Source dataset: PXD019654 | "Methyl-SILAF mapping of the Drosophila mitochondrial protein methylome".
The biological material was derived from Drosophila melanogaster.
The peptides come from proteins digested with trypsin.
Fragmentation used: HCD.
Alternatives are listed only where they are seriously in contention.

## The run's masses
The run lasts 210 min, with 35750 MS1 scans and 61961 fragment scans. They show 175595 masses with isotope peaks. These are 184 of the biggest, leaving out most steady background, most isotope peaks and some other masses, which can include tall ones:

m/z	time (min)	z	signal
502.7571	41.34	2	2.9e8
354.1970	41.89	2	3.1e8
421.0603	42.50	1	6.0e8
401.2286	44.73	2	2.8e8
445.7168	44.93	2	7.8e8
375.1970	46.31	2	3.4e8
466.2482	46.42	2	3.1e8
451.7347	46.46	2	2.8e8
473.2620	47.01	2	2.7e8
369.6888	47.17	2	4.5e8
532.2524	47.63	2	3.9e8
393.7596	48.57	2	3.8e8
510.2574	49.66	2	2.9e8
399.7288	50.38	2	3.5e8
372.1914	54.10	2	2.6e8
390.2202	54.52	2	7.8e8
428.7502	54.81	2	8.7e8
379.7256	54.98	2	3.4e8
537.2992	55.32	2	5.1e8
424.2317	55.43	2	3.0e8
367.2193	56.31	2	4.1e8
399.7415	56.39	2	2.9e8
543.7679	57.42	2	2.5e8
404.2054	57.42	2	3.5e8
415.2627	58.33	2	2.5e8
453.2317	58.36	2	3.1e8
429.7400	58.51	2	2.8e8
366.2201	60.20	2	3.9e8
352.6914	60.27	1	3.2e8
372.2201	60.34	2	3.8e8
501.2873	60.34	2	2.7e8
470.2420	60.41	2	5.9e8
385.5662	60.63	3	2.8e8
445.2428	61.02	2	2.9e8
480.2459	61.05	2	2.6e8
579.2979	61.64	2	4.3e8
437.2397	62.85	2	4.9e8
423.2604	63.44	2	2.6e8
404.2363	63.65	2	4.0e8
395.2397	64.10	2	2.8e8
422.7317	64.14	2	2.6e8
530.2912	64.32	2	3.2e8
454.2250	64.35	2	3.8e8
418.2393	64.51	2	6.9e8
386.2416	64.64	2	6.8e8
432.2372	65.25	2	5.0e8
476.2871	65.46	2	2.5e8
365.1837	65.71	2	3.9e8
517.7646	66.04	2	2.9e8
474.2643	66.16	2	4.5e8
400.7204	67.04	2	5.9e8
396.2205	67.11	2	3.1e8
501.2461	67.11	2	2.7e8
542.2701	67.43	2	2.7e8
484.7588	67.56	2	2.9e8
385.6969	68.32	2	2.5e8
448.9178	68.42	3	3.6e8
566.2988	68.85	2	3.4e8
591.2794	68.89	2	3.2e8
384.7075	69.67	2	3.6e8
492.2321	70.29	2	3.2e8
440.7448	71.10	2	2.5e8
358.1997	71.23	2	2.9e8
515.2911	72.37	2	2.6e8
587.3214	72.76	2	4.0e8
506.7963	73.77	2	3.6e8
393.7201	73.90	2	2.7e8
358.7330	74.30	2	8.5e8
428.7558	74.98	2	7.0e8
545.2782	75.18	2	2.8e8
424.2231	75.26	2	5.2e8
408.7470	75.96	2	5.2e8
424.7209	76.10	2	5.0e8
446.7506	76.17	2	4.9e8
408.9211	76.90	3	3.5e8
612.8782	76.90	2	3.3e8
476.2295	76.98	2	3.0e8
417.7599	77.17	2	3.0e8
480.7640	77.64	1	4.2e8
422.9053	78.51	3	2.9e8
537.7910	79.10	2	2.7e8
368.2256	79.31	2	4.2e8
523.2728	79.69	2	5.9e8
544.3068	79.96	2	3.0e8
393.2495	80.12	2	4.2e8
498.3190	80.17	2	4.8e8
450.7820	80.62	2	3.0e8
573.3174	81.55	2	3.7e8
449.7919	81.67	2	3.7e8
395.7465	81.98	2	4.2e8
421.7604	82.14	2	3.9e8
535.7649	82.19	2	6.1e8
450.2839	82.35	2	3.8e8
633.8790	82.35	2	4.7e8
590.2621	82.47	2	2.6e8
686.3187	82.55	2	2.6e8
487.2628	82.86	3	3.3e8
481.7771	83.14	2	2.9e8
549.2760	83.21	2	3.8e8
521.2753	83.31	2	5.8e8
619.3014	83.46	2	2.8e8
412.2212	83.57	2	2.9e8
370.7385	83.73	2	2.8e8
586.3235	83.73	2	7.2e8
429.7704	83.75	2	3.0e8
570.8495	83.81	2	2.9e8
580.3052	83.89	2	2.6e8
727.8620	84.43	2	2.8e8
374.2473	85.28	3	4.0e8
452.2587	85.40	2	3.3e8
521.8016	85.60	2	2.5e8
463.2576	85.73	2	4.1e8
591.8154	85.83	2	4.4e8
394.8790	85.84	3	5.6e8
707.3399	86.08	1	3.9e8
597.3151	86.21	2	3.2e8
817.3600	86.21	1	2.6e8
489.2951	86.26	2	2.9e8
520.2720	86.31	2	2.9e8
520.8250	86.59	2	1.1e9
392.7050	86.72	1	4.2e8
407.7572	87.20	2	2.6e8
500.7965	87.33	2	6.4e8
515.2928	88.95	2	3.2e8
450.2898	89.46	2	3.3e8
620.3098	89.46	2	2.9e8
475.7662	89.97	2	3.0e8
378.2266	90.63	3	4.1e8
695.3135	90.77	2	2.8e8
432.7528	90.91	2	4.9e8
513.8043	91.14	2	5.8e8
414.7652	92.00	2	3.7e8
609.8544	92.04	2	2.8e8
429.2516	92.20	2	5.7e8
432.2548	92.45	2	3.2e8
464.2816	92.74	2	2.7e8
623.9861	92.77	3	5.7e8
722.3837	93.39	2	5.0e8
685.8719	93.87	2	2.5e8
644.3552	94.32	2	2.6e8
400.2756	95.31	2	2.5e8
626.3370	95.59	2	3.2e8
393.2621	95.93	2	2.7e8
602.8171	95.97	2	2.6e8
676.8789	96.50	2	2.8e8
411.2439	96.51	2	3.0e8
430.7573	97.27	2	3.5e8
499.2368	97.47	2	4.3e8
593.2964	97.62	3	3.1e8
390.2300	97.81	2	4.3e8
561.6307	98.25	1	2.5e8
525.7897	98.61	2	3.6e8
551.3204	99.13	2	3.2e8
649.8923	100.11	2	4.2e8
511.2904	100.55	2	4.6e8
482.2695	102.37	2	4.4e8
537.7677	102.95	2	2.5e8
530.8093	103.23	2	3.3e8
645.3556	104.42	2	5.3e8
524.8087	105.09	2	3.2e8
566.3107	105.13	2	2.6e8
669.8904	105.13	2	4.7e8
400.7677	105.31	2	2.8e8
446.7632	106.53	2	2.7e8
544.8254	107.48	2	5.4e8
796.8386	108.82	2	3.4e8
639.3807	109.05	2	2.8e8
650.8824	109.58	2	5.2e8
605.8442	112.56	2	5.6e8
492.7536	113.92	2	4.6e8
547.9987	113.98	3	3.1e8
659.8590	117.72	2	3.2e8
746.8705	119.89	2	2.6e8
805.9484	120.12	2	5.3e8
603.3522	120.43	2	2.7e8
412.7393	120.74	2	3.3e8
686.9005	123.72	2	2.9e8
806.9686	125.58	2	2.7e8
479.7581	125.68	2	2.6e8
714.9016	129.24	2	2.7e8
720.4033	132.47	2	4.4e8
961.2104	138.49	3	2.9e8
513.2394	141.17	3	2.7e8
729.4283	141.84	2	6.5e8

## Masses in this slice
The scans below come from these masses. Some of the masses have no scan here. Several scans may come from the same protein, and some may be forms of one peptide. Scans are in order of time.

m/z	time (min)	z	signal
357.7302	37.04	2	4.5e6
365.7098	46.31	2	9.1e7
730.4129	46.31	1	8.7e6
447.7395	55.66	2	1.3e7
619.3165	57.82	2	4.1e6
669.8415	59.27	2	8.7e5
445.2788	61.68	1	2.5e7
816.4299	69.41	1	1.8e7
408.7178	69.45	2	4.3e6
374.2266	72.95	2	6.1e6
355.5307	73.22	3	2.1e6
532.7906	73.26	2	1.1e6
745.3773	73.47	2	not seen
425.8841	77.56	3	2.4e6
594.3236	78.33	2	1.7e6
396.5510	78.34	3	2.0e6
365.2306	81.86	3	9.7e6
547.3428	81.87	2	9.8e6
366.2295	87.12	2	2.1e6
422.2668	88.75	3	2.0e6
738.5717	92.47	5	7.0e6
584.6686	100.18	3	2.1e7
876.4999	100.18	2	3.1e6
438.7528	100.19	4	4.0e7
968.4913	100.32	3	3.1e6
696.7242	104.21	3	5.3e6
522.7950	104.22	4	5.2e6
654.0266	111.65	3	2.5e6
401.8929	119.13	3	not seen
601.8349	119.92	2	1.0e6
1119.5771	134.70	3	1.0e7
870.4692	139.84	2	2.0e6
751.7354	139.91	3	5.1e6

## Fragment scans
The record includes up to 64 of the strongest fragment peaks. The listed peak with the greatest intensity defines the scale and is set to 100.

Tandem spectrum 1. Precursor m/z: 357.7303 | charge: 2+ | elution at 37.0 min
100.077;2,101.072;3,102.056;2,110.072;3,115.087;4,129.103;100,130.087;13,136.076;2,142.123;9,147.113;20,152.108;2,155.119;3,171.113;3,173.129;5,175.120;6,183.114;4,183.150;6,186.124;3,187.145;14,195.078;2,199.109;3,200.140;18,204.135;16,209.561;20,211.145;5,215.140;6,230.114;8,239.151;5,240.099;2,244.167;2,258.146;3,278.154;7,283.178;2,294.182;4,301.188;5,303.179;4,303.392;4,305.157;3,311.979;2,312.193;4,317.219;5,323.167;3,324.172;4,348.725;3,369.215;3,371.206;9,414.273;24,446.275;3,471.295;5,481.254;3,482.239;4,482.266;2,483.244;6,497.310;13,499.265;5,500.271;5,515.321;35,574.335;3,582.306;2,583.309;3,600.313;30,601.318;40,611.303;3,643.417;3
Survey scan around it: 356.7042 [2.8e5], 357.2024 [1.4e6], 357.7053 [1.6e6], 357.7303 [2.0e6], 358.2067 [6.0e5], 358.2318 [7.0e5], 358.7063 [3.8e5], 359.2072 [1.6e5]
Best hit: AKTPLGK
Conf.: 98%
Other possibilities: none found
Peak annotations:
| m/z | ion |
|---|---|
| 129.103 | y1-H2O |
| 515.321 | y5 |
| 414.273 | y4 |
| 147.113 | y1 |
| 200.140 | b2 |
| 204.135 | y2 |
| 130.087 | y1-NH3 |
| 497.310 | y5-H2O |
| 317.219 | y3 |
| 301.188 | b3 |
| 312.193 | internal TPL |
| 183.114 | b2-NH3 |
| 294.182 | internal TPL-H2O |
| 186.124 | y2-H2O |
| 369.215 | internal TPLG |
| 643.417 | y6 |
| 348.725 | precursor-H2O++ |
| 283.178 | b3-H2O |

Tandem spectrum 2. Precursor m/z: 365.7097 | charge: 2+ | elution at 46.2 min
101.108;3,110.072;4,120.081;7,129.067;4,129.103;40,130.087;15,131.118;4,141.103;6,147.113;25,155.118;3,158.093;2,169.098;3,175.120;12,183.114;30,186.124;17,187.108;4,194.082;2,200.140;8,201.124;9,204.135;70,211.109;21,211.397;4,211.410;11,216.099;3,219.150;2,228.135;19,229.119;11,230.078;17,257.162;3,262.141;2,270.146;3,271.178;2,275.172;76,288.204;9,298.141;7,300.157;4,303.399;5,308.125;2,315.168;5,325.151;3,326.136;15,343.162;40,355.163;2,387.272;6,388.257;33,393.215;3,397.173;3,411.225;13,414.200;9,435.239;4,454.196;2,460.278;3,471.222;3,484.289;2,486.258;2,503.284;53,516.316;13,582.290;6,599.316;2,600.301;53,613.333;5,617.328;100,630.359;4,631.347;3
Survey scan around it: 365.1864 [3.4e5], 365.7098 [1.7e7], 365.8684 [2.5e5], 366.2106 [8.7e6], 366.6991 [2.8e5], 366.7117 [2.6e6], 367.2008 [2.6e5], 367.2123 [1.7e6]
Best hit: LNDLAGK
Conf.: 99%
Other possibilities: none found
Peak annotations:
| m/z | ion |
|---|---|
| 617.328 | y6 |
| 275.172 | y3 |
| 204.135 | y2 |
| 503.284 | y5 |
| 600.301 | y6-NH3 |
| 129.103 | y1-H2O |
| 343.162 | b3 |
| 388.257 | y4 |
| 147.113 | y1 |
| 211.109 | b2-NH3 |
| 228.135 | b2 |
| 230.078 | internal ND |
| 186.124 | y2-H2O |
| 326.136 | b3-NH3 |
| 130.087 | y1-NH3 |
| 229.119 | internal DL |
| 414.200 | internal NDLA |
| 201.124 | internal DL-CO |
| 200.140 | a2 |
| 315.168 | a3 |
| 129.067 | internal AG |
| 300.157 | internal DLA |
| 187.108 | y2-NH3 |
| 101.108 | K immonium |
| 257.162 | y3-H2O |
| 325.151 | b3-H2O |
| 599.316 | y6-H2O |
| 486.258 | y5-NH3 |

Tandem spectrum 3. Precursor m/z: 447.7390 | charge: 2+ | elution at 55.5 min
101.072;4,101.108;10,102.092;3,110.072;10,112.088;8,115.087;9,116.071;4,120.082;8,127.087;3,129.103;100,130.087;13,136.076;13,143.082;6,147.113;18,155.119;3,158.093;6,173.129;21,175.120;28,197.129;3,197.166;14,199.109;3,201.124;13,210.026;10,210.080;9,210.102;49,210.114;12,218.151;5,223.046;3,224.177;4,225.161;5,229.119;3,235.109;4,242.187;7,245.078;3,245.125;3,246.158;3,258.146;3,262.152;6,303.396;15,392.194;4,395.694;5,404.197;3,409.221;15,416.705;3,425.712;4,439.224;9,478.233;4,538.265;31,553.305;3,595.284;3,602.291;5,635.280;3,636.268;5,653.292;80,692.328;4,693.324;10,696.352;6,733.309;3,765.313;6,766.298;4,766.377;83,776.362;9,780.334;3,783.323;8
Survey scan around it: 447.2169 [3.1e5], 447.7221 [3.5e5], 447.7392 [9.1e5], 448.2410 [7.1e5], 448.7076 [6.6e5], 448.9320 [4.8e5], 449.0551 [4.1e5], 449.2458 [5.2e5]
Best hit: KLDEFSR
Conf.: 99%
Other possibilities: none found
Peak annotations:
| m/z | ion |
|---|---|
| 766.377 | y6 |
| 653.292 | y5 |
| 538.265 | y4 |
| 175.120 | y1 |
| 409.221 | y3 |
| 201.124 | internal LD-CO |
| 101.108 | a1 |
| 439.224 | precursor-NH3++ |
| 120.082 | F immonium |
| 112.088 | R-NH3 immonium |
| 242.187 | b2 |
| 158.093 | y1-NH3 |
| 262.152 | y2 |
| 636.268 | y5-NH3 |
| 225.161 | b2-NH3 |
| 392.194 | y3-NH3 |
| 235.109 | internal FS |
| 224.177 | b2-H2O |
| 229.119 | internal LD |
| 635.280 | y5-H2O |
| 245.078 | internal DE |
| 245.125 | y2-NH3 |

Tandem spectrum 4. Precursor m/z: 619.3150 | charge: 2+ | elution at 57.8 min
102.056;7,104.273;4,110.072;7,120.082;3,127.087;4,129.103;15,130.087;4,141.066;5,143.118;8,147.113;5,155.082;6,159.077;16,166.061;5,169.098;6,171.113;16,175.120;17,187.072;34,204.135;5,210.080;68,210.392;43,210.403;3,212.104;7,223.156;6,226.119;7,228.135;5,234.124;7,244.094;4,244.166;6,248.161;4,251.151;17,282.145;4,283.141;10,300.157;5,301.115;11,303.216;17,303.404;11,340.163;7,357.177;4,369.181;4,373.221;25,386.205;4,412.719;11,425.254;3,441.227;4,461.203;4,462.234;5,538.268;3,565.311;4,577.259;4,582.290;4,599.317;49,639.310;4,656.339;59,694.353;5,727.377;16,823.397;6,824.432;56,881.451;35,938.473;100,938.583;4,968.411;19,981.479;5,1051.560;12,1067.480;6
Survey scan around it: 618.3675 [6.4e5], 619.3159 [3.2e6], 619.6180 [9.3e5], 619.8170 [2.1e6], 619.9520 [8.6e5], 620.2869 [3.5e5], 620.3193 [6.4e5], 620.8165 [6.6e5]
Best hit: GEIGGPAGPEPTR
Conf.: 99%
Other possibilities: none found
Peak annotations:
| m/z | ion |
|---|---|
| 938.473 | y10 |
| 656.339 | y6 |
| 824.432 | y8 |
| 599.317 | y5 |
| 881.451 | y9 |
| 187.072 | b2 |
| 373.221 | y3 |
| 175.120 | y1 |
| 171.113 | internal IG |
| 159.077 | a2 |
| 727.377 | y7 |
| 1051.560 | y11 |
| 412.719 | y8++ |
| 283.141 | internal GGPA |
| 143.118 | internal IG-CO |
| 102.056 | E immonium |
| 226.119 | internal GPA |
| 212.104 | internal GGP |
| 155.082 | internal GP |
| 169.098 | internal PA |
| 300.157 | b3 |
| 228.135 | internal IGG |
| 441.227 | y9++ |
| 282.145 | b3-H2O |
| 357.177 | b4 |
| 582.290 | b7 |
| 639.310 | b8 |
| 127.087 | internal GP-CO |

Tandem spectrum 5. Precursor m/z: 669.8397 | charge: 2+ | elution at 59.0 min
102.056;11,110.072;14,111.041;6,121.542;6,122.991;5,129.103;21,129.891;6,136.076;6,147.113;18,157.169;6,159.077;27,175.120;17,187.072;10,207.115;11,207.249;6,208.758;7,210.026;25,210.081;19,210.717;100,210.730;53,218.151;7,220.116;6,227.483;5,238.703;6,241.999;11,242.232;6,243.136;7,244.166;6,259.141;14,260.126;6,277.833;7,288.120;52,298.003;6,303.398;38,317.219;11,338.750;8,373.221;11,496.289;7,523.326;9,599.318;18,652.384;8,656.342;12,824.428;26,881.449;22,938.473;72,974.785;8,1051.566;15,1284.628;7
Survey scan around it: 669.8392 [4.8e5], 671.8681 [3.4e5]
Against scan 4, this peptide measures about 101.05 Da heavier. Shared peaks include that scan's y1, y3, y5, y6, y8, y9, y10 and y11. Moved by the same mass: scan 4's b2 to 288.120 (b3 here).
Best hit: TGEIGGPAGPEPTR
Conf.: 99%
Other possibilities: none found
Peak annotations:
| m/z | ion |
|---|---|
| 938.473 | y10 |
| 288.120 | b3 |
| 159.077 | b2 |
| 824.428 | y8 |
| 881.449 | y9 |
| 599.318 | y5 |
| 175.120 | y1 |
| 1051.566 | y11 |
| 259.141 | y2-NH3 |
| 656.342 | y6 |
| 102.056 | E immonium |
| 373.221 | y3 |
| 260.126 | a3 |

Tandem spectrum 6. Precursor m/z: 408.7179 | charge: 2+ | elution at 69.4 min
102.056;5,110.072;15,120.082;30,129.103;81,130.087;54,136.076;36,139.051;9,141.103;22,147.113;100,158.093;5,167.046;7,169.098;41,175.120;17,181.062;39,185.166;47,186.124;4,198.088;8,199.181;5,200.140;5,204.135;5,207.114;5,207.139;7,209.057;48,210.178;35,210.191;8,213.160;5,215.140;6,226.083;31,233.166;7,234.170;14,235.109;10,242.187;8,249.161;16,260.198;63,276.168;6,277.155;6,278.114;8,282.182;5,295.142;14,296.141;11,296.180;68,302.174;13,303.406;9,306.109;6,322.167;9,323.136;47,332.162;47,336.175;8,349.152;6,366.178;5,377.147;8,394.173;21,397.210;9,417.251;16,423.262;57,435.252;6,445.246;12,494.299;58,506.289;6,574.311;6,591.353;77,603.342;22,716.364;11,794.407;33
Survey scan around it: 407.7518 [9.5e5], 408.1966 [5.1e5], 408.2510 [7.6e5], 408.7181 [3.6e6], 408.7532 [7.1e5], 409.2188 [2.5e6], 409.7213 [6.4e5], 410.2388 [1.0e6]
Best hit: (-17.03)-QNPAYLK
Conf.: 99%
Other possibilities: none found
Peak annotations:
| m/z | ion |
|---|---|
| 147.113 | y1 |
| 129.103 | y1-H2O |
| 591.353 | y5 |
| 296.180 | y5++ |
| 260.198 | y2 |
| 494.299 | y4 |
| 423.262 | y3 |
| 130.087 | y1-NH3 |
| 209.057 | b2-NH3 |
| 323.136 | b3 |
| 332.162 | internal PAY |
| 169.098 | internal PA |
| 136.076 | Y immonium |
| 226.083 | b2 |
| 141.103 | internal PA-CO |
| 394.173 | b4 |
| 249.161 | internal YL-CO |
| 295.142 | a3 |
| 445.246 | internal PAYL |
| 235.109 | internal AY |
| 198.088 | a2 |
| 242.187 | y2-H2O |
| 377.147 | b4-NH3 |
| 306.109 | b3-NH3 |
| 277.155 | internal YL |
| 366.178 | a4 |
| 207.114 | internal AY-CO |

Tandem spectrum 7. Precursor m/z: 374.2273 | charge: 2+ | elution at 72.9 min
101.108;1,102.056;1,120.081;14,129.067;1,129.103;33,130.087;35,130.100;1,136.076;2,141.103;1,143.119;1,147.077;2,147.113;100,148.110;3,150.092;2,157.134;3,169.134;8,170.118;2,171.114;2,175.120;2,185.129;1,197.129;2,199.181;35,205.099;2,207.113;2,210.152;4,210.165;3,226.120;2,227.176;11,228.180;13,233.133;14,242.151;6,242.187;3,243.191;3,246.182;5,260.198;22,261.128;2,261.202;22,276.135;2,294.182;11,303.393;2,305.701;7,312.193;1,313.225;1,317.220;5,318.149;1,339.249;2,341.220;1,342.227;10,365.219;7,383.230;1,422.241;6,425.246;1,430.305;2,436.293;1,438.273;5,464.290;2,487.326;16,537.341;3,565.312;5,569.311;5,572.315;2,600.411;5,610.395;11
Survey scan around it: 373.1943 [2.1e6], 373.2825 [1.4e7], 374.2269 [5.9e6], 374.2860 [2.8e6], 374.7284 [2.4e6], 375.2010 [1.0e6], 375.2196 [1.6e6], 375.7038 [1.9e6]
Best hit: M(+15.99)LGLAVK
Conf.: 99%
Other possibilities: none found
Peak annotations:
| m/z | ion |
|---|---|
| 147.113 | y1 |
| 130.087 | y1-NH3 |
| 129.103 | y1-H2O |
| 487.326 | y5 |
| 233.133 | a2 |
| 342.227 | precursor-CH4SO++ |
| 365.219 | precursor-H2O++ |
| 242.151 | internal GLA |
| 246.182 | y2 |
| 438.273 | b5-CH4SO |
| 600.411 | y6 |
| 317.220 | y3 |
| 537.341 | b6-CH4SO |
| 197.129 | b2-CH4SO |
| 261.128 | b2 |
| 430.305 | y4 |
| 341.220 | internal GLAV |
| 318.149 | b3 |
| 101.108 | K immonium |

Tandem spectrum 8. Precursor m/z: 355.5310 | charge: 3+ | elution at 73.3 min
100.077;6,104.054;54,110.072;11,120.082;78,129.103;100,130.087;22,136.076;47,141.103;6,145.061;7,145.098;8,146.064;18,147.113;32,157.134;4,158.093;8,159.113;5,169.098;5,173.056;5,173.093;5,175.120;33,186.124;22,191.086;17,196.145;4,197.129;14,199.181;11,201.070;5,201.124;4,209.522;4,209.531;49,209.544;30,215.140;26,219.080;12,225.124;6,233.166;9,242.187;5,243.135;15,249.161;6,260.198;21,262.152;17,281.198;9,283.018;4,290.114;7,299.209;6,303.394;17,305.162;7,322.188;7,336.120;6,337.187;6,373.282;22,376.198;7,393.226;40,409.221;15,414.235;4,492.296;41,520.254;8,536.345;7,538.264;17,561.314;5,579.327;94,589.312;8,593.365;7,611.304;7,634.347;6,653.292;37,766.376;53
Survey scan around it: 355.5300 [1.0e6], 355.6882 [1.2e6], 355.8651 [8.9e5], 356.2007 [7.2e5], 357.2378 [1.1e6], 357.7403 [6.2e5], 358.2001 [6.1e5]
Compared with scan 3, the neutral mass is about 170.11 Da heavier. The peaks in common include that scan's y1, y2, y3, y4, y5 and y6.
Best hit: LGKLDEFSR
Conf.: 99%
Other possibilities: none found
Peak annotations:
| m/z | ion |
|---|---|
| 120.082 | F immonium |
| 766.376 | y6 |
| 653.292 | y5 |
| 175.120 | y1 |
| 538.264 | y4 |
| 262.152 | y2 |
| 409.221 | y3 |
| 281.198 | b3-H2O |
| 158.093 | y1-NH3 |
| 520.254 | y4-H2O |
| 299.209 | b3 |
| 141.103 | b3-H2O++ |
| 414.235 | internal GKLD |

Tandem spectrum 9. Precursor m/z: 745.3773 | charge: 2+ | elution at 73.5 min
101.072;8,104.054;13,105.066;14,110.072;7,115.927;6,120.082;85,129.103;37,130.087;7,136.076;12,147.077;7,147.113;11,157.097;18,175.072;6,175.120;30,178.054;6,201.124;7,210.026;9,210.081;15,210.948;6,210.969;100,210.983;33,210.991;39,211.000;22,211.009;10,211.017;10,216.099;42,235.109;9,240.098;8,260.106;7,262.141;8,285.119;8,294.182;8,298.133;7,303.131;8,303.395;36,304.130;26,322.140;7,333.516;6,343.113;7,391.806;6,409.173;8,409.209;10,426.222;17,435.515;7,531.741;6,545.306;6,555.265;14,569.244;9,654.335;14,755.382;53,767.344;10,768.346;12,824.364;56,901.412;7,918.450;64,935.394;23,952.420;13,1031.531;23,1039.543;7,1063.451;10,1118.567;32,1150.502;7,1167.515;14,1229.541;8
Best hit: GVSQSLYTVEGGHR
Conf.: 99%
Other possibilities: none found
Peak annotations:
| m/z | ion |
|---|---|
| 918.450 | y8 |
| 755.382 | y7 |
| 129.103 | a2 |
| 1118.567 | y10 |
| 175.120 | y1 |
| 1031.531 | y9 |
| 157.097 | b2 |
| 426.222 | y4 |
| 555.265 | y5 |
| 654.335 | y6 |
| 136.076 | Y immonium |
| 101.072 | Q immonium |
| 303.131 | internal SQS |
| 285.119 | internal SQS-H2O |
| 110.072 | H immonium |
| 901.412 | y8-NH3 |

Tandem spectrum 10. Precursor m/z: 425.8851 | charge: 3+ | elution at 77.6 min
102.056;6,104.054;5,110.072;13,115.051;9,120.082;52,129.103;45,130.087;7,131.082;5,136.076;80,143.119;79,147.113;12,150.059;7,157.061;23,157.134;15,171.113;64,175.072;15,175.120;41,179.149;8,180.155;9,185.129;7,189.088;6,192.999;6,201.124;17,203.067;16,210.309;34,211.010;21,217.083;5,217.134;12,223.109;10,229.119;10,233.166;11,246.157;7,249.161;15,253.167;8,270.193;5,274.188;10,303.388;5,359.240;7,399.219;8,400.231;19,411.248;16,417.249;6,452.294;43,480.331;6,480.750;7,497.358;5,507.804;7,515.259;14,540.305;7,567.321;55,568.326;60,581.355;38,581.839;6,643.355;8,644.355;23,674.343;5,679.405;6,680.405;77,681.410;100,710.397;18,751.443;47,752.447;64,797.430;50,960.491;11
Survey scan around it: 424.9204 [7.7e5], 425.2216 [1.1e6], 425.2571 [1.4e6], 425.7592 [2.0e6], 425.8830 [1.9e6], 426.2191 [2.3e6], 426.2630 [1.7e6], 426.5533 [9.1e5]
Best hit: SDIYSEGLHVR
Conf.: 99%
Other possibilities: none found
Peak annotations:
| m/z | ion |
|---|---|
| 136.076 | Y immonium |
| 797.430 | y7 |
| 175.120 | y1 |
| 581.355 | y5 |
| 710.397 | y6 |
| 411.248 | y3 |
| 203.067 | b2 |
| 175.072 | a2 |
| 110.072 | H immonium |
| 960.491 | y8 |
| 274.188 | y2 |
| 399.219 | y7++ |
| 480.750 | y8++ |
| 102.056 | E immonium |

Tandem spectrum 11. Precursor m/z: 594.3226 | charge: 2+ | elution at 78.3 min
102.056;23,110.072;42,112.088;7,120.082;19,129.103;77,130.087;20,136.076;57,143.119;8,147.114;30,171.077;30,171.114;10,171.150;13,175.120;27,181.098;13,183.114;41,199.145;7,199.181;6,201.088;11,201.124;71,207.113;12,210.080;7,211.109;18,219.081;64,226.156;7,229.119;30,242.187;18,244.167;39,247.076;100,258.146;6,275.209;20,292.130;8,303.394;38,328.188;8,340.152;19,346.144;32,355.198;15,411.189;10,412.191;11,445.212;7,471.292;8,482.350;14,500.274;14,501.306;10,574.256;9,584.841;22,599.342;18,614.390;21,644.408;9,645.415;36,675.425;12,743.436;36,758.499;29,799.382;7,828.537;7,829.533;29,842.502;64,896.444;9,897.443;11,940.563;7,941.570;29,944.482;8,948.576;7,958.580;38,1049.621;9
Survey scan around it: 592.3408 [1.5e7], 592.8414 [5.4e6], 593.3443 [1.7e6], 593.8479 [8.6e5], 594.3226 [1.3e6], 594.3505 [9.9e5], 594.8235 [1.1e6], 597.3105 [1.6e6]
Best hit: DMVVEIKEPK
Conf.: 99%
Other possibilities: none found
Peak annotations:
| m/z | ion |
|---|---|
| 247.076 | b2 |
| 129.103 | y1-H2O |
| 219.081 | a2 |
| 842.502 | y7 |
| 244.167 | y2 |
| 743.436 | y6 |
| 346.144 | b3 |
| 147.114 | y1 |
| 941.570 | y8 |
| 102.056 | E immonium |
| 614.390 | y5 |
| 130.087 | y1-NH3 |
| 355.198 | y3-H2O |
| 500.274 | internal EIKE |
| 501.306 | y4 |
| 574.256 | b5 |
| 471.292 | y8++ |
| 944.482 | b8 |
| 328.188 | internal VVE |
| 226.156 | y2-H2O |
| 445.212 | b4 |

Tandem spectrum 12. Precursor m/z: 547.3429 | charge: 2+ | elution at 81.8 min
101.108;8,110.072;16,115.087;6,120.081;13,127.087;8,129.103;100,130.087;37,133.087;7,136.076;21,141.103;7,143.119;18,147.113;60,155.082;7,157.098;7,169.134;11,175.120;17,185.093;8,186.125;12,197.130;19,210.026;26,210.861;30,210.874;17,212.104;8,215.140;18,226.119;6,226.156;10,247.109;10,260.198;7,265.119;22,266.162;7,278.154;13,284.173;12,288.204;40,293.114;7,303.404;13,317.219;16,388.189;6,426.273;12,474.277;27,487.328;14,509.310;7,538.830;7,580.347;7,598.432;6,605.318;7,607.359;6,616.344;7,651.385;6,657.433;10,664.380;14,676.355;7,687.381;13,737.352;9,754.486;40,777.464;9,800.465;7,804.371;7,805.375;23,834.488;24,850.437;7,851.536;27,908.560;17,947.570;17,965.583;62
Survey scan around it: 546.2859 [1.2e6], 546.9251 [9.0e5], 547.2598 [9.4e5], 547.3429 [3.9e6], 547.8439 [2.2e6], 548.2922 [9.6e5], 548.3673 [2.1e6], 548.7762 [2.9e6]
Best hit: KGGPPGLGIGLK
Conf.: 99%
Other possibilities: none found
Peak annotations:
| m/z | ion |
|---|---|
| 129.103 | y1-H2O |
| 965.583 | y11 |
| 147.113 | y1 |
| 754.486 | y8 |
| 130.087 | y1-NH3 |
| 851.536 | y9 |
| 834.488 | b10 |
| 908.560 | y10 |
| 947.570 | b11 |
| 317.219 | y3 |
| 487.328 | y5 |
| 664.380 | b8 |
| 186.125 | b2 |
| 426.273 | y9++ |
| 657.433 | y7 |
| 777.464 | b9 |
| 101.108 | a1 |
| 212.104 | internal GGP |
| 260.198 | y2 |
| 538.830 | precursor-NH3++ |
| 226.119 | b3-NH3 |
| 607.359 | b7 |

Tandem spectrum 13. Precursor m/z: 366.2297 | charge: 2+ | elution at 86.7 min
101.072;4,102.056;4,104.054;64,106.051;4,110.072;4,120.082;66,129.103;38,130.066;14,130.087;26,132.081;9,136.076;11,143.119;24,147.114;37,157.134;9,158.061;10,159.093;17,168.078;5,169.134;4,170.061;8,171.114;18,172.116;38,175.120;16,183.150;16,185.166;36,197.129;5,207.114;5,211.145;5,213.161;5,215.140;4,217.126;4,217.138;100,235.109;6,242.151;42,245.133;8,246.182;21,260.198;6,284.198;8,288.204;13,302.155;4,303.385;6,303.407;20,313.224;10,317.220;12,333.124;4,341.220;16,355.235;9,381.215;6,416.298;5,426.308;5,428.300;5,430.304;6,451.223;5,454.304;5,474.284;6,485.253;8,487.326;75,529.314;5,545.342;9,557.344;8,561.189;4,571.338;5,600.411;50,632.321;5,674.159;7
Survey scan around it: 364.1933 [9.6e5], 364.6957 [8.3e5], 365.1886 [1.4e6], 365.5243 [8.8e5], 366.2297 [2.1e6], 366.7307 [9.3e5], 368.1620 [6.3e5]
Relative to scan 7, this peptide measures about 16.00 Da lighter. The peaks in common include scan 7's y1, y2, y3, y4, y5 and y6. Shifted by that mass: scan 7's b2 to 245.133, b3 to 302.155.
Best hit: MLGLAVK
Conf.: 99%
Other possibilities: none found
Peak annotations:
| m/z | ion |
|---|---|
| 217.138 | a2 |
| 487.326 | y5 |
| 104.054 | M immonium |
| 600.411 | y6 |
| 242.151 | internal GLA |
| 129.103 | y1-H2O |
| 147.114 | y1 |
| 130.087 | y1-NH3 |
| 246.182 | y2 |
| 341.220 | internal GLAV |
| 317.220 | y3 |
| 355.235 | internal LGLA |
| 245.133 | b2 |
| 284.198 | internal LGL |
| 430.304 | y4 |
| 302.155 | b3 |

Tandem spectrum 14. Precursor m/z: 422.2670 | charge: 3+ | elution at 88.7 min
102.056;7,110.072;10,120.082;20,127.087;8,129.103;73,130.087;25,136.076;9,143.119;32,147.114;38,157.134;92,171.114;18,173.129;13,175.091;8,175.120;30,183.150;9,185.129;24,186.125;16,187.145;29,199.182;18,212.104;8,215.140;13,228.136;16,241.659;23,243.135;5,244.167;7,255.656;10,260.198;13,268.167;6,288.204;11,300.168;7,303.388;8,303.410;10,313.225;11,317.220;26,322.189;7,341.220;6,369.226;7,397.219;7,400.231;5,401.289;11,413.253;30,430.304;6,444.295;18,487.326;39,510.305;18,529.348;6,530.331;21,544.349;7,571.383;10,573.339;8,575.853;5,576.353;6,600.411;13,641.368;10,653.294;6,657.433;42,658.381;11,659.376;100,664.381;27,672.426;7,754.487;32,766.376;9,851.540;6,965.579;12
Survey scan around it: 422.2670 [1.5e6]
Best hit: LGKGGPPGLGIGLK at M+1
Conf.: 99%
Other possibilities: none found
Peak annotations:
| m/z | ion |
|---|---|
| 129.103 | y1-H2O |
| 657.433 | y7 |
| 487.326 | y5 |
| 147.114 | y1 |
| 143.119 | a2 |
| 754.487 | y8 |
| 413.253 | b5 |
| 664.381 | b8 |
| 317.220 | y3 |
| 130.087 | y1-NH3 |
| 510.305 | b6 |
| 171.114 | b2 |
| 228.136 | internal GLG |
| 600.411 | y6 |
| 260.198 | y2 |
| 965.579 | y11 |
| 255.656 | b6++ |
| 212.104 | internal GGP |
| 300.168 | internal GKGG |
| 244.167 | y5++ |
| 341.220 | internal GLGI |
| 851.540 | y9 |
| 430.304 | y4 |
| 576.353 | y13++ isotope |
| 268.167 | internal PGL |
| 575.853 | y13++ |

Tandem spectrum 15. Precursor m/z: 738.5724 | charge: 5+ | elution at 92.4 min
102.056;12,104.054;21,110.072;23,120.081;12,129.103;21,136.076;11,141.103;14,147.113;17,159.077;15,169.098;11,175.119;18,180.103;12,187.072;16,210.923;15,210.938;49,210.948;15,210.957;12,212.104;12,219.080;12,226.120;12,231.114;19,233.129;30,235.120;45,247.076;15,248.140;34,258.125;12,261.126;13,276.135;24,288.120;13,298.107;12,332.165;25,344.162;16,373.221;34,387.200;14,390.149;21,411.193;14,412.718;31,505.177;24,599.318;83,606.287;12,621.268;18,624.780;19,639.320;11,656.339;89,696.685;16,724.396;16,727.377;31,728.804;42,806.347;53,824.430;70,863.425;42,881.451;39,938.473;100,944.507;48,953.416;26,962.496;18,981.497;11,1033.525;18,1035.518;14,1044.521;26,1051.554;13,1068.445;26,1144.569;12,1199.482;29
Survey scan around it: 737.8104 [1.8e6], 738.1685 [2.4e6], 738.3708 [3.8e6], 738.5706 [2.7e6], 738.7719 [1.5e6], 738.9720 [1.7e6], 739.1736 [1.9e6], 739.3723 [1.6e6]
Best hit: HPYQEKEPLKPWPNQTNPYTGEIGGPAGPEPTR at M+3
Conf.: 90%
Other possibilities: none found
Peak annotations:
| m/z | ion |
|---|---|
| 938.473 | y10 |
| 656.339 | y6 |
| 599.318 | y5 |
| 824.430 | y8 |
| 235.120 | b2 |
| 881.451 | y9 |
| 373.221 | y3 |
| 727.377 | y7 |
| 412.718 | y8++ |
| 233.129 | internal PY-CO |
| 1044.521 | b17++ |
| 110.072 | H immonium |
| 175.119 | y1 |
| 696.685 | b17+++ |
| 187.072 | internal GE |
| 159.077 | internal TG |
| 141.103 | internal PA-CO |
| 1035.518 | b17-H2O++ |
| 1051.554 | y11 |
| 261.126 | internal PY |
| 288.120 | internal TGE |
| 226.120 | internal GPA |
| 102.056 | E immonium |
| 212.104 | internal PN |
| 136.076 | Y immonium |
| 169.098 | internal PA |

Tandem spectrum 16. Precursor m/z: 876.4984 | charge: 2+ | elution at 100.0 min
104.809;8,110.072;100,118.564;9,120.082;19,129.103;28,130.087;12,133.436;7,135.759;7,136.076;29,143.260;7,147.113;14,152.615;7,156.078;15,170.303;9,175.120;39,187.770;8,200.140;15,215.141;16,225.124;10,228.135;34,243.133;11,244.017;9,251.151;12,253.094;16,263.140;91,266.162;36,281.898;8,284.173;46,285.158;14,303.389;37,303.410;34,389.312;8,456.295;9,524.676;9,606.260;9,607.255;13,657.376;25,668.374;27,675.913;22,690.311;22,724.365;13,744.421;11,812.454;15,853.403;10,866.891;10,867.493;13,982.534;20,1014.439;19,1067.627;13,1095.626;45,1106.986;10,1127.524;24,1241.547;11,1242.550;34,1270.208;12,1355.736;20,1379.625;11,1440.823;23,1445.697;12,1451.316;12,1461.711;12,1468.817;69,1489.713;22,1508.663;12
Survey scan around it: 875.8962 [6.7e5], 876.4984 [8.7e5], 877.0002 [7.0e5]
Best hit: VLSRPDSLNLPYLHK
Conf.: 99%
Other possibilities: none found
Peak annotations:
| m/z | ion |
|---|---|
| 110.072 | H immonium |
| 1468.817 | b13 |
| 284.173 | y2 |
| 1095.626 | b10 |
| 266.162 | y2-H2O |
| 136.076 | Y immonium |
| 129.103 | y1-H2O |
| 668.374 | b6 |
| 657.376 | y5 |
| 1440.823 | a13 |
| 1355.736 | b12 |
| 982.534 | b9 |
| 147.113 | y1 |
| 1067.627 | a10 |
| 867.493 | precursor-H2O++ |
| 130.087 | y1-NH3 |
| 456.295 | b4 |

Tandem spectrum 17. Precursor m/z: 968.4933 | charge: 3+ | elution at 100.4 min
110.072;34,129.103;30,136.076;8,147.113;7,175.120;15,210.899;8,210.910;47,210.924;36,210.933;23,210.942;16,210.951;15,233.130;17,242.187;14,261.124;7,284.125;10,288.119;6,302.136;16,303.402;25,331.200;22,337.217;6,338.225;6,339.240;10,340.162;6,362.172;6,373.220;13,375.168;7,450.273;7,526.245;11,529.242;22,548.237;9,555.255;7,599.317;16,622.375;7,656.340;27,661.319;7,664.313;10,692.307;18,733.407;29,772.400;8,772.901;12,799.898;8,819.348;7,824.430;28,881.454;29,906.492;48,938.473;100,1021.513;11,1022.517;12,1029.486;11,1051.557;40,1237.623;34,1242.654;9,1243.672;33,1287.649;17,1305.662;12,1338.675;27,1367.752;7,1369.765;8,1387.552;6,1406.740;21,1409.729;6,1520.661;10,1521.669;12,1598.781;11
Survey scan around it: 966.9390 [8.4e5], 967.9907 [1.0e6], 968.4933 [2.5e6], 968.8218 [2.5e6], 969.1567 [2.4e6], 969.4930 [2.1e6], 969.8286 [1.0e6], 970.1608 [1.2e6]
Relative to scan 5, the neutral mass is about 1564.79 Da heavier. Recurring here: that scan's y1, y3, y5, y6, y8, y9, y10 and y11.
Best hit: EPLKPWPNQTNPYTGEIGGPAGPEPTR
Conf.: 90%
Other possibilities: none found
Peak annotations:
| m/z | ion |
|---|---|
| 938.473 | y10 |
| 1051.557 | y11 |
| 1237.623 | y13 |
| 881.454 | y9 |
| 733.407 | b6-H2O |
| 824.430 | y8 |
| 1338.675 | y14 |
| 656.340 | y6 |
| 1287.649 | b11-H2O |
| 599.317 | y5 |
| 175.120 | y1 |
| 373.220 | y3 |
| 1305.662 | b11 |
| 526.245 | internal WPNQ |
| 1598.781 | y16 |
| 284.125 | internal GPE |
| 339.240 | internal PLK |
| 548.237 | internal PYTGE |
| 799.898 | y16++ |
| 136.076 | Y immonium |
| 661.319 | y14-NH3++ |
| 450.273 | b4-H2O |
| 555.255 | internal PNQTN |
| 622.375 | internal PLKPW |
| 375.168 | internal NPY |
| 340.162 | internal PNQ |
| 362.172 | internal PYT |
| 288.119 | internal TGE |

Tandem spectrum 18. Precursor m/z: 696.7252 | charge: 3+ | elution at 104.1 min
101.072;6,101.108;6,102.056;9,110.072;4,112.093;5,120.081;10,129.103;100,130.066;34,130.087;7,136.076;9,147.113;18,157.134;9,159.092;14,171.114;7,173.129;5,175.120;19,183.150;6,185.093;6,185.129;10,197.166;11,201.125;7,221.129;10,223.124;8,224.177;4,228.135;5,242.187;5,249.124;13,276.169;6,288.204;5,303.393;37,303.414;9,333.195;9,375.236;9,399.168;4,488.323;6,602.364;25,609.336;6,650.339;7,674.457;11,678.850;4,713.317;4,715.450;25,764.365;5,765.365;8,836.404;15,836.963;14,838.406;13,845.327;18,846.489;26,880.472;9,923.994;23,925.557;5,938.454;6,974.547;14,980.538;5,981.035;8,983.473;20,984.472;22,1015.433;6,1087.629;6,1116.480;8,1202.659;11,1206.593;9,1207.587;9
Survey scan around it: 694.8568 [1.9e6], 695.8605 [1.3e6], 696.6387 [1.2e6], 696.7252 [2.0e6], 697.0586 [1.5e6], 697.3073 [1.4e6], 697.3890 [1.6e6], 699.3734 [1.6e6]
Best hit: KISSPTGSKDLQMINISLR
Conf.: 99%
Other possibilities: none found
Peak annotations:
| m/z | ion |
|---|---|
| 846.489 | y7 |
| 602.364 | y5 |
| 715.450 | y6 |
| 923.994 | y17++ |
| 175.120 | y1 |
| 836.963 | y15++ |
| 974.547 | y8 |
| 1202.659 | y10 |
| 375.236 | y3 |
| 880.472 | y16++ |
| 981.035 | y18++ isotope |
| 101.108 | a1 |
| 101.072 | Q immonium |
| 488.323 | y4 |
| 1087.629 | y9 |
| 288.204 | y2 |
| 980.538 | y18++ |
| 242.187 | b2 |
| 224.177 | b2-H2O |
| 678.850 | b13-NH3++ |

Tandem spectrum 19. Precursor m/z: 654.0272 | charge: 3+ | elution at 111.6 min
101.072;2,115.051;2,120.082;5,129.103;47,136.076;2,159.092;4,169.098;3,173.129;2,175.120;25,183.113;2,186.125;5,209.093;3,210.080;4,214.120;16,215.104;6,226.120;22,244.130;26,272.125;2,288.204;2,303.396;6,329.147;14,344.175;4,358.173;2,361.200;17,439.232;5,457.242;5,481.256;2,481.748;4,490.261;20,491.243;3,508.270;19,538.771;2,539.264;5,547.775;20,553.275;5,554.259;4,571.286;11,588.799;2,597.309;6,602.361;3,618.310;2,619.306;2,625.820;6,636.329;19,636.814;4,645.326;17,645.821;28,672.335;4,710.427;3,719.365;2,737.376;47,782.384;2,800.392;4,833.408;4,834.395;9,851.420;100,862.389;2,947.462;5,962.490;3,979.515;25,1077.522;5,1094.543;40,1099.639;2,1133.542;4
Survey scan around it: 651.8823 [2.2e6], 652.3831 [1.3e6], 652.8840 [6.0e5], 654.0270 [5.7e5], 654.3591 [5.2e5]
Compared with scan 18, this peptide measures about 128.09 Da lighter. Shared peaks include that scan's y1, y2 and y5.
Best hit: ISSPTGSKDLQMINISLR
Conf.: 60%
Other possibilities: none found
Peak annotations:
| m/z | ion |
|---|---|
| 175.120 | y1 |
| 602.361 | y5 |
| 173.129 | a2 |
| 183.113 | b2-H2O |
| 101.072 | Q immonium |
| 288.204 | y2 |

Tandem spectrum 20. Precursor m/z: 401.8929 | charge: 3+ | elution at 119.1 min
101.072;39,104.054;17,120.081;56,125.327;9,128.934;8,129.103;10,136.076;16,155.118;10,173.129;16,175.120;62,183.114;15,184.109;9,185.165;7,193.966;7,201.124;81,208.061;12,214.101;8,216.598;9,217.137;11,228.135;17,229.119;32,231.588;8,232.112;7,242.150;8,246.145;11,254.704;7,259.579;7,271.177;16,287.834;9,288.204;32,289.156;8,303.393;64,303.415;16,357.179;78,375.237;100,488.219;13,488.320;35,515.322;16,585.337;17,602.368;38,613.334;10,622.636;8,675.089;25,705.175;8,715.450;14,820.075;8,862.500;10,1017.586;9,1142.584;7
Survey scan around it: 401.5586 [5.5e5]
Best hit: DLQMINISLR at M+1
Conf.: 99%
Other possibilities: none found
Peak annotations:
| m/z | ion |
|---|---|
| 375.237 | y3 |
| 201.124 | a2 |
| 357.179 | b3 |
| 175.120 | y1 |
| 101.072 | Q immonium |
| 602.368 | y5 |
| 488.320 | y4 |
| 229.119 | b2 |
| 288.204 | y2 |
| 104.054 | M immonium |
| 585.337 | y5-NH3 |
| 228.135 | internal IN |
| 271.177 | y2-NH3 |
| 715.450 | y6 |
| 488.219 | b4 |
| 242.150 | internal LQ |

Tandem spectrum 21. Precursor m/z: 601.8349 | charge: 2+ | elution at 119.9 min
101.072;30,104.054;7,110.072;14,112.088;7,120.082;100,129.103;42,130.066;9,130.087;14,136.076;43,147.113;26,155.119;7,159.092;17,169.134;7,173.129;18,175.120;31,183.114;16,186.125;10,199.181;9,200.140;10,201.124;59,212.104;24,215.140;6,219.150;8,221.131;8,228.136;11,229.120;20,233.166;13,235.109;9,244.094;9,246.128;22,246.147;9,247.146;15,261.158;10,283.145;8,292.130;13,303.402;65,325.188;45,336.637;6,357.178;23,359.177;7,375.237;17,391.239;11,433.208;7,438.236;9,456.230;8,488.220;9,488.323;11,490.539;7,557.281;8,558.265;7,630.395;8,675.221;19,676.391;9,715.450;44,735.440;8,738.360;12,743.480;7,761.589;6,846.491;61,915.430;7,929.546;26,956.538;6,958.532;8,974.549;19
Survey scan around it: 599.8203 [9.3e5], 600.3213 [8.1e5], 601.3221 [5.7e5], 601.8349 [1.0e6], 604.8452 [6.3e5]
Compared with scan 18, this peptide measures about 885.50 Da lighter. Shared peaks include that scan's y1, y3, y4, y6, y7 and y8.
Best hit: DLQMINISLR
Conf.: 99%
Other possibilities: none found
Peak annotations:
| m/z | ion |
|---|---|
| 846.491 | y7 |
| 201.124 | a2 |
| 715.450 | y6 |
| 175.120 | y1 |
| 101.072 | Q immonium |
| 357.178 | b3 |
| 229.120 | b2 |
| 974.549 | y8 |
| 375.237 | y3 |
| 488.323 | y4 |
| 488.220 | b4 |
| 359.177 | internal MIN |
| 104.054 | M immonium |
| 112.088 | R-NH3 immonium |
| 956.538 | y8-H2O |

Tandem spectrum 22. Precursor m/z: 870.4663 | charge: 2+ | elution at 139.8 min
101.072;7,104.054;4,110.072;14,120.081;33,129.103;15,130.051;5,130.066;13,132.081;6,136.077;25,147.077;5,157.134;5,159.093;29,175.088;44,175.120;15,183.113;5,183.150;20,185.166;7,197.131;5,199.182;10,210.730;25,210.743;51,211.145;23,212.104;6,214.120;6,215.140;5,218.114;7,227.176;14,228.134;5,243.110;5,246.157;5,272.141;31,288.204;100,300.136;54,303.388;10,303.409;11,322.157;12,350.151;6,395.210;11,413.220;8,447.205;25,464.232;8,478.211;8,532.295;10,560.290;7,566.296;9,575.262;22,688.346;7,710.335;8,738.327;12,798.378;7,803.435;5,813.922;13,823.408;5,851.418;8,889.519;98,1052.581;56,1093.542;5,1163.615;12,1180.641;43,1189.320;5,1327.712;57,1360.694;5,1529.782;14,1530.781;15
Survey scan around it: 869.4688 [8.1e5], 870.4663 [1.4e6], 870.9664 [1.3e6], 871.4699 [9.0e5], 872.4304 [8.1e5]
Best hit: IPW(+15.99)FQYPIIYDIR
Conf.: 90%
Other possibilities: none found
Peak annotations:
| m/z | ion |
|---|---|
| 288.204 | y2 |
| 889.519 | y7 |
| 1327.712 | y10 |
| 1052.581 | y8 |
| 300.136 | internal PW(+15.99) |
| 1180.641 | y9 |
| 120.081 | F immonium |
| 272.141 | internal PW(+15.99)-CO |
| 159.093 | W immonium |
| 136.077 | Y immonium |
| 447.205 | internal PW(+15.99)F |
| 211.145 | b2 |
| 575.262 | internal PW(+15.99)FQ |
| 183.150 | a2 |
| 175.120 | y1 |
| 1530.781 | y11 isotope |
| 1529.782 | y11 |
| 227.176 | internal II |
| 813.922 | y12++ |
| 322.157 | internal W(+15.99)F-CO |
| 738.327 | internal PW(+15.99)FQY |
| 1163.615 | y9-NH3 |
| 395.210 | b3-H2O |
| 199.182 | internal II-CO |
| 532.295 | a4 |
| 566.296 | y4 |
| 413.220 | b3 |
| 851.418 | b6 |
| 478.211 | internal W(+15.99)FQ |
| 560.290 | b4 |
| 688.346 | b5 |
| 101.072 | Q immonium |
| 350.151 | internal W(+15.99)F |

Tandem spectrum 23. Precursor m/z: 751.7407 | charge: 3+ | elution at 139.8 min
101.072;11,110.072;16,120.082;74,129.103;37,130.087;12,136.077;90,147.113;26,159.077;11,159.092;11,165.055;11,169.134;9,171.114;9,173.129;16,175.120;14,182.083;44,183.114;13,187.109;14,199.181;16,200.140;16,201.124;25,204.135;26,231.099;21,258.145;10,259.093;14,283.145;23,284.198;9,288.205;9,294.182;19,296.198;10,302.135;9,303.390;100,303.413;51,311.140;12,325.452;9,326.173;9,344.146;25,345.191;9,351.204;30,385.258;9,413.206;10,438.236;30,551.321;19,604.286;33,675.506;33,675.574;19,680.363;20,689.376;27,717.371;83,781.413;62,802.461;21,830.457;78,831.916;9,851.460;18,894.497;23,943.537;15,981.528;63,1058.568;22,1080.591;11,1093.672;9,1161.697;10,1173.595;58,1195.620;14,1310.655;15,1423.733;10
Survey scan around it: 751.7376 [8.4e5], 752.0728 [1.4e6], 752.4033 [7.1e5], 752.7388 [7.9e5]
Best hit: ARDFNIILDDVSLTELSFGK
Conf.: 90%
Other possibilities: none found
Peak annotations:
| m/z | ion |
|---|---|
| 717.371 | b6 |
| 830.457 | b7 |
| 120.082 | F immonium |
| 981.528 | y9 |
| 781.413 | y7 |
| 1173.595 | b10 |
| 129.103 | y1-H2O |
| 604.286 | b5 |
| 351.204 | y3 |
| 438.236 | y4 |
| 689.376 | a6 |
| 147.113 | y1 |
| 204.135 | y2 |
| 344.146 | internal LDD |
| 201.124 | internal SL |
| 894.497 | y8 |
| 1058.568 | b9 |
| 802.461 | a7 |
| 231.099 | internal TE |
| 680.363 | y6 |
| 551.321 | y5 |
| 173.129 | internal SL-CO |
| 943.537 | b8 |
| 1310.655 | y12 |
| 1195.620 | y11 |
| 187.109 | y2-NH3 |
| 183.114 | internal SL-H2O |
| 130.087 | y1-NH3 |
| 1080.591 | y10 |
| 1423.733 | y13 |
| 302.135 | internal DVS |

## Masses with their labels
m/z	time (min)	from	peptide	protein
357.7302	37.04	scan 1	AKTPLGK	Sirup
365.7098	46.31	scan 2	LNDLAGK	Phb2
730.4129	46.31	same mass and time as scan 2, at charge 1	LNDLAGK	Phb2
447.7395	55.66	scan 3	KLDEFSR	Sirup
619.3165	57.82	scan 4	GEIGGPAGPEPTR	Sirup
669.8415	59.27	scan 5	TGEIGGPAGPEPTR	Sirup
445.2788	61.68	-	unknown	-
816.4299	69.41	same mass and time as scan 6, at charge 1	(-17.03)-QNPAYLK	Phb2
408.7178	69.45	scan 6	(-17.03)-QNPAYLK	Phb2
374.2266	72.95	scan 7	M(+15.99)LGLAVK	Phb2
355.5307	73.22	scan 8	LGKLDEFSR	Sirup
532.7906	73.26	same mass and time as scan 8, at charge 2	LGKLDEFSR	Sirup
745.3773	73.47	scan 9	GVSQSLYTVEGGHR	Phb2
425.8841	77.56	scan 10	SDIYSEGLHVR	Phb2
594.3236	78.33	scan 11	DMVVEIKEPK	Sirup
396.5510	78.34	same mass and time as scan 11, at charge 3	DMVVEIKEPK	Sirup
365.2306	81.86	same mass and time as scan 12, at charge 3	KGGPPGLGIGLK	Phb2
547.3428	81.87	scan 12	KGGPPGLGIGLK	Phb2
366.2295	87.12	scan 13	MLGLAVK	Phb2
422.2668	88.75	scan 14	LGKGGPPGLGIGLK at M+1	Phb2
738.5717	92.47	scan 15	HPYQEKEPLKPWPNQTNPYTGEIGGPAGPEPTR at M+3	Sirup
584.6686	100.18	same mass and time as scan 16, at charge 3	VLSRPDSLNLPYLHK	Phb2
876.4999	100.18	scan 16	VLSRPDSLNLPYLHK	Phb2
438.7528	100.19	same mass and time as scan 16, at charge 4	VLSRPDSLNLPYLHK	Phb2
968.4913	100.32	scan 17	EPLKPWPNQTNPYTGEIGGPAGPEPTR	Sirup
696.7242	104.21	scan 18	KISSPTGSKDLQMINISLR	Phb2
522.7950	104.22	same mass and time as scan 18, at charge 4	KISSPTGSKDLQMINISLR	Phb2
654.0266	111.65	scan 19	ISSPTGSKDLQMINISLR (uncertain)	Phb2, if the peptide is right
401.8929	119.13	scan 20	DLQMINISLR at M+1	Phb2
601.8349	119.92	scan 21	DLQMINISLR	Phb2
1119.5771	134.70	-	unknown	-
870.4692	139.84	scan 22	IPW(+15.99)FQYPIIYDIR	Phb2
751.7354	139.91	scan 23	ARDFNIILDDVSLTELSFGK	Phb2

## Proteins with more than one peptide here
- Scans 1, 3, 4, 5, 8, 11, 15 and 17: 8 peptides of Succinate dehydrogenase assembly factor 4, mitochondrial (Sirup, Q9VLU6). These scans cover residues 36-45 and 60-105 of its 118 residues.
- Scans 2, 6, 7, 9, 10, 12, 13, 14, 16, 18, 20, 21, 22 and 23: 12 peptides of Prohibitin (Phb2, A8DYI6). These scans cover residues 6-26, 37-50, 62-85, 90-123, 173-192 and 238-251 of its 338 residues. Scan 19 may belong here too.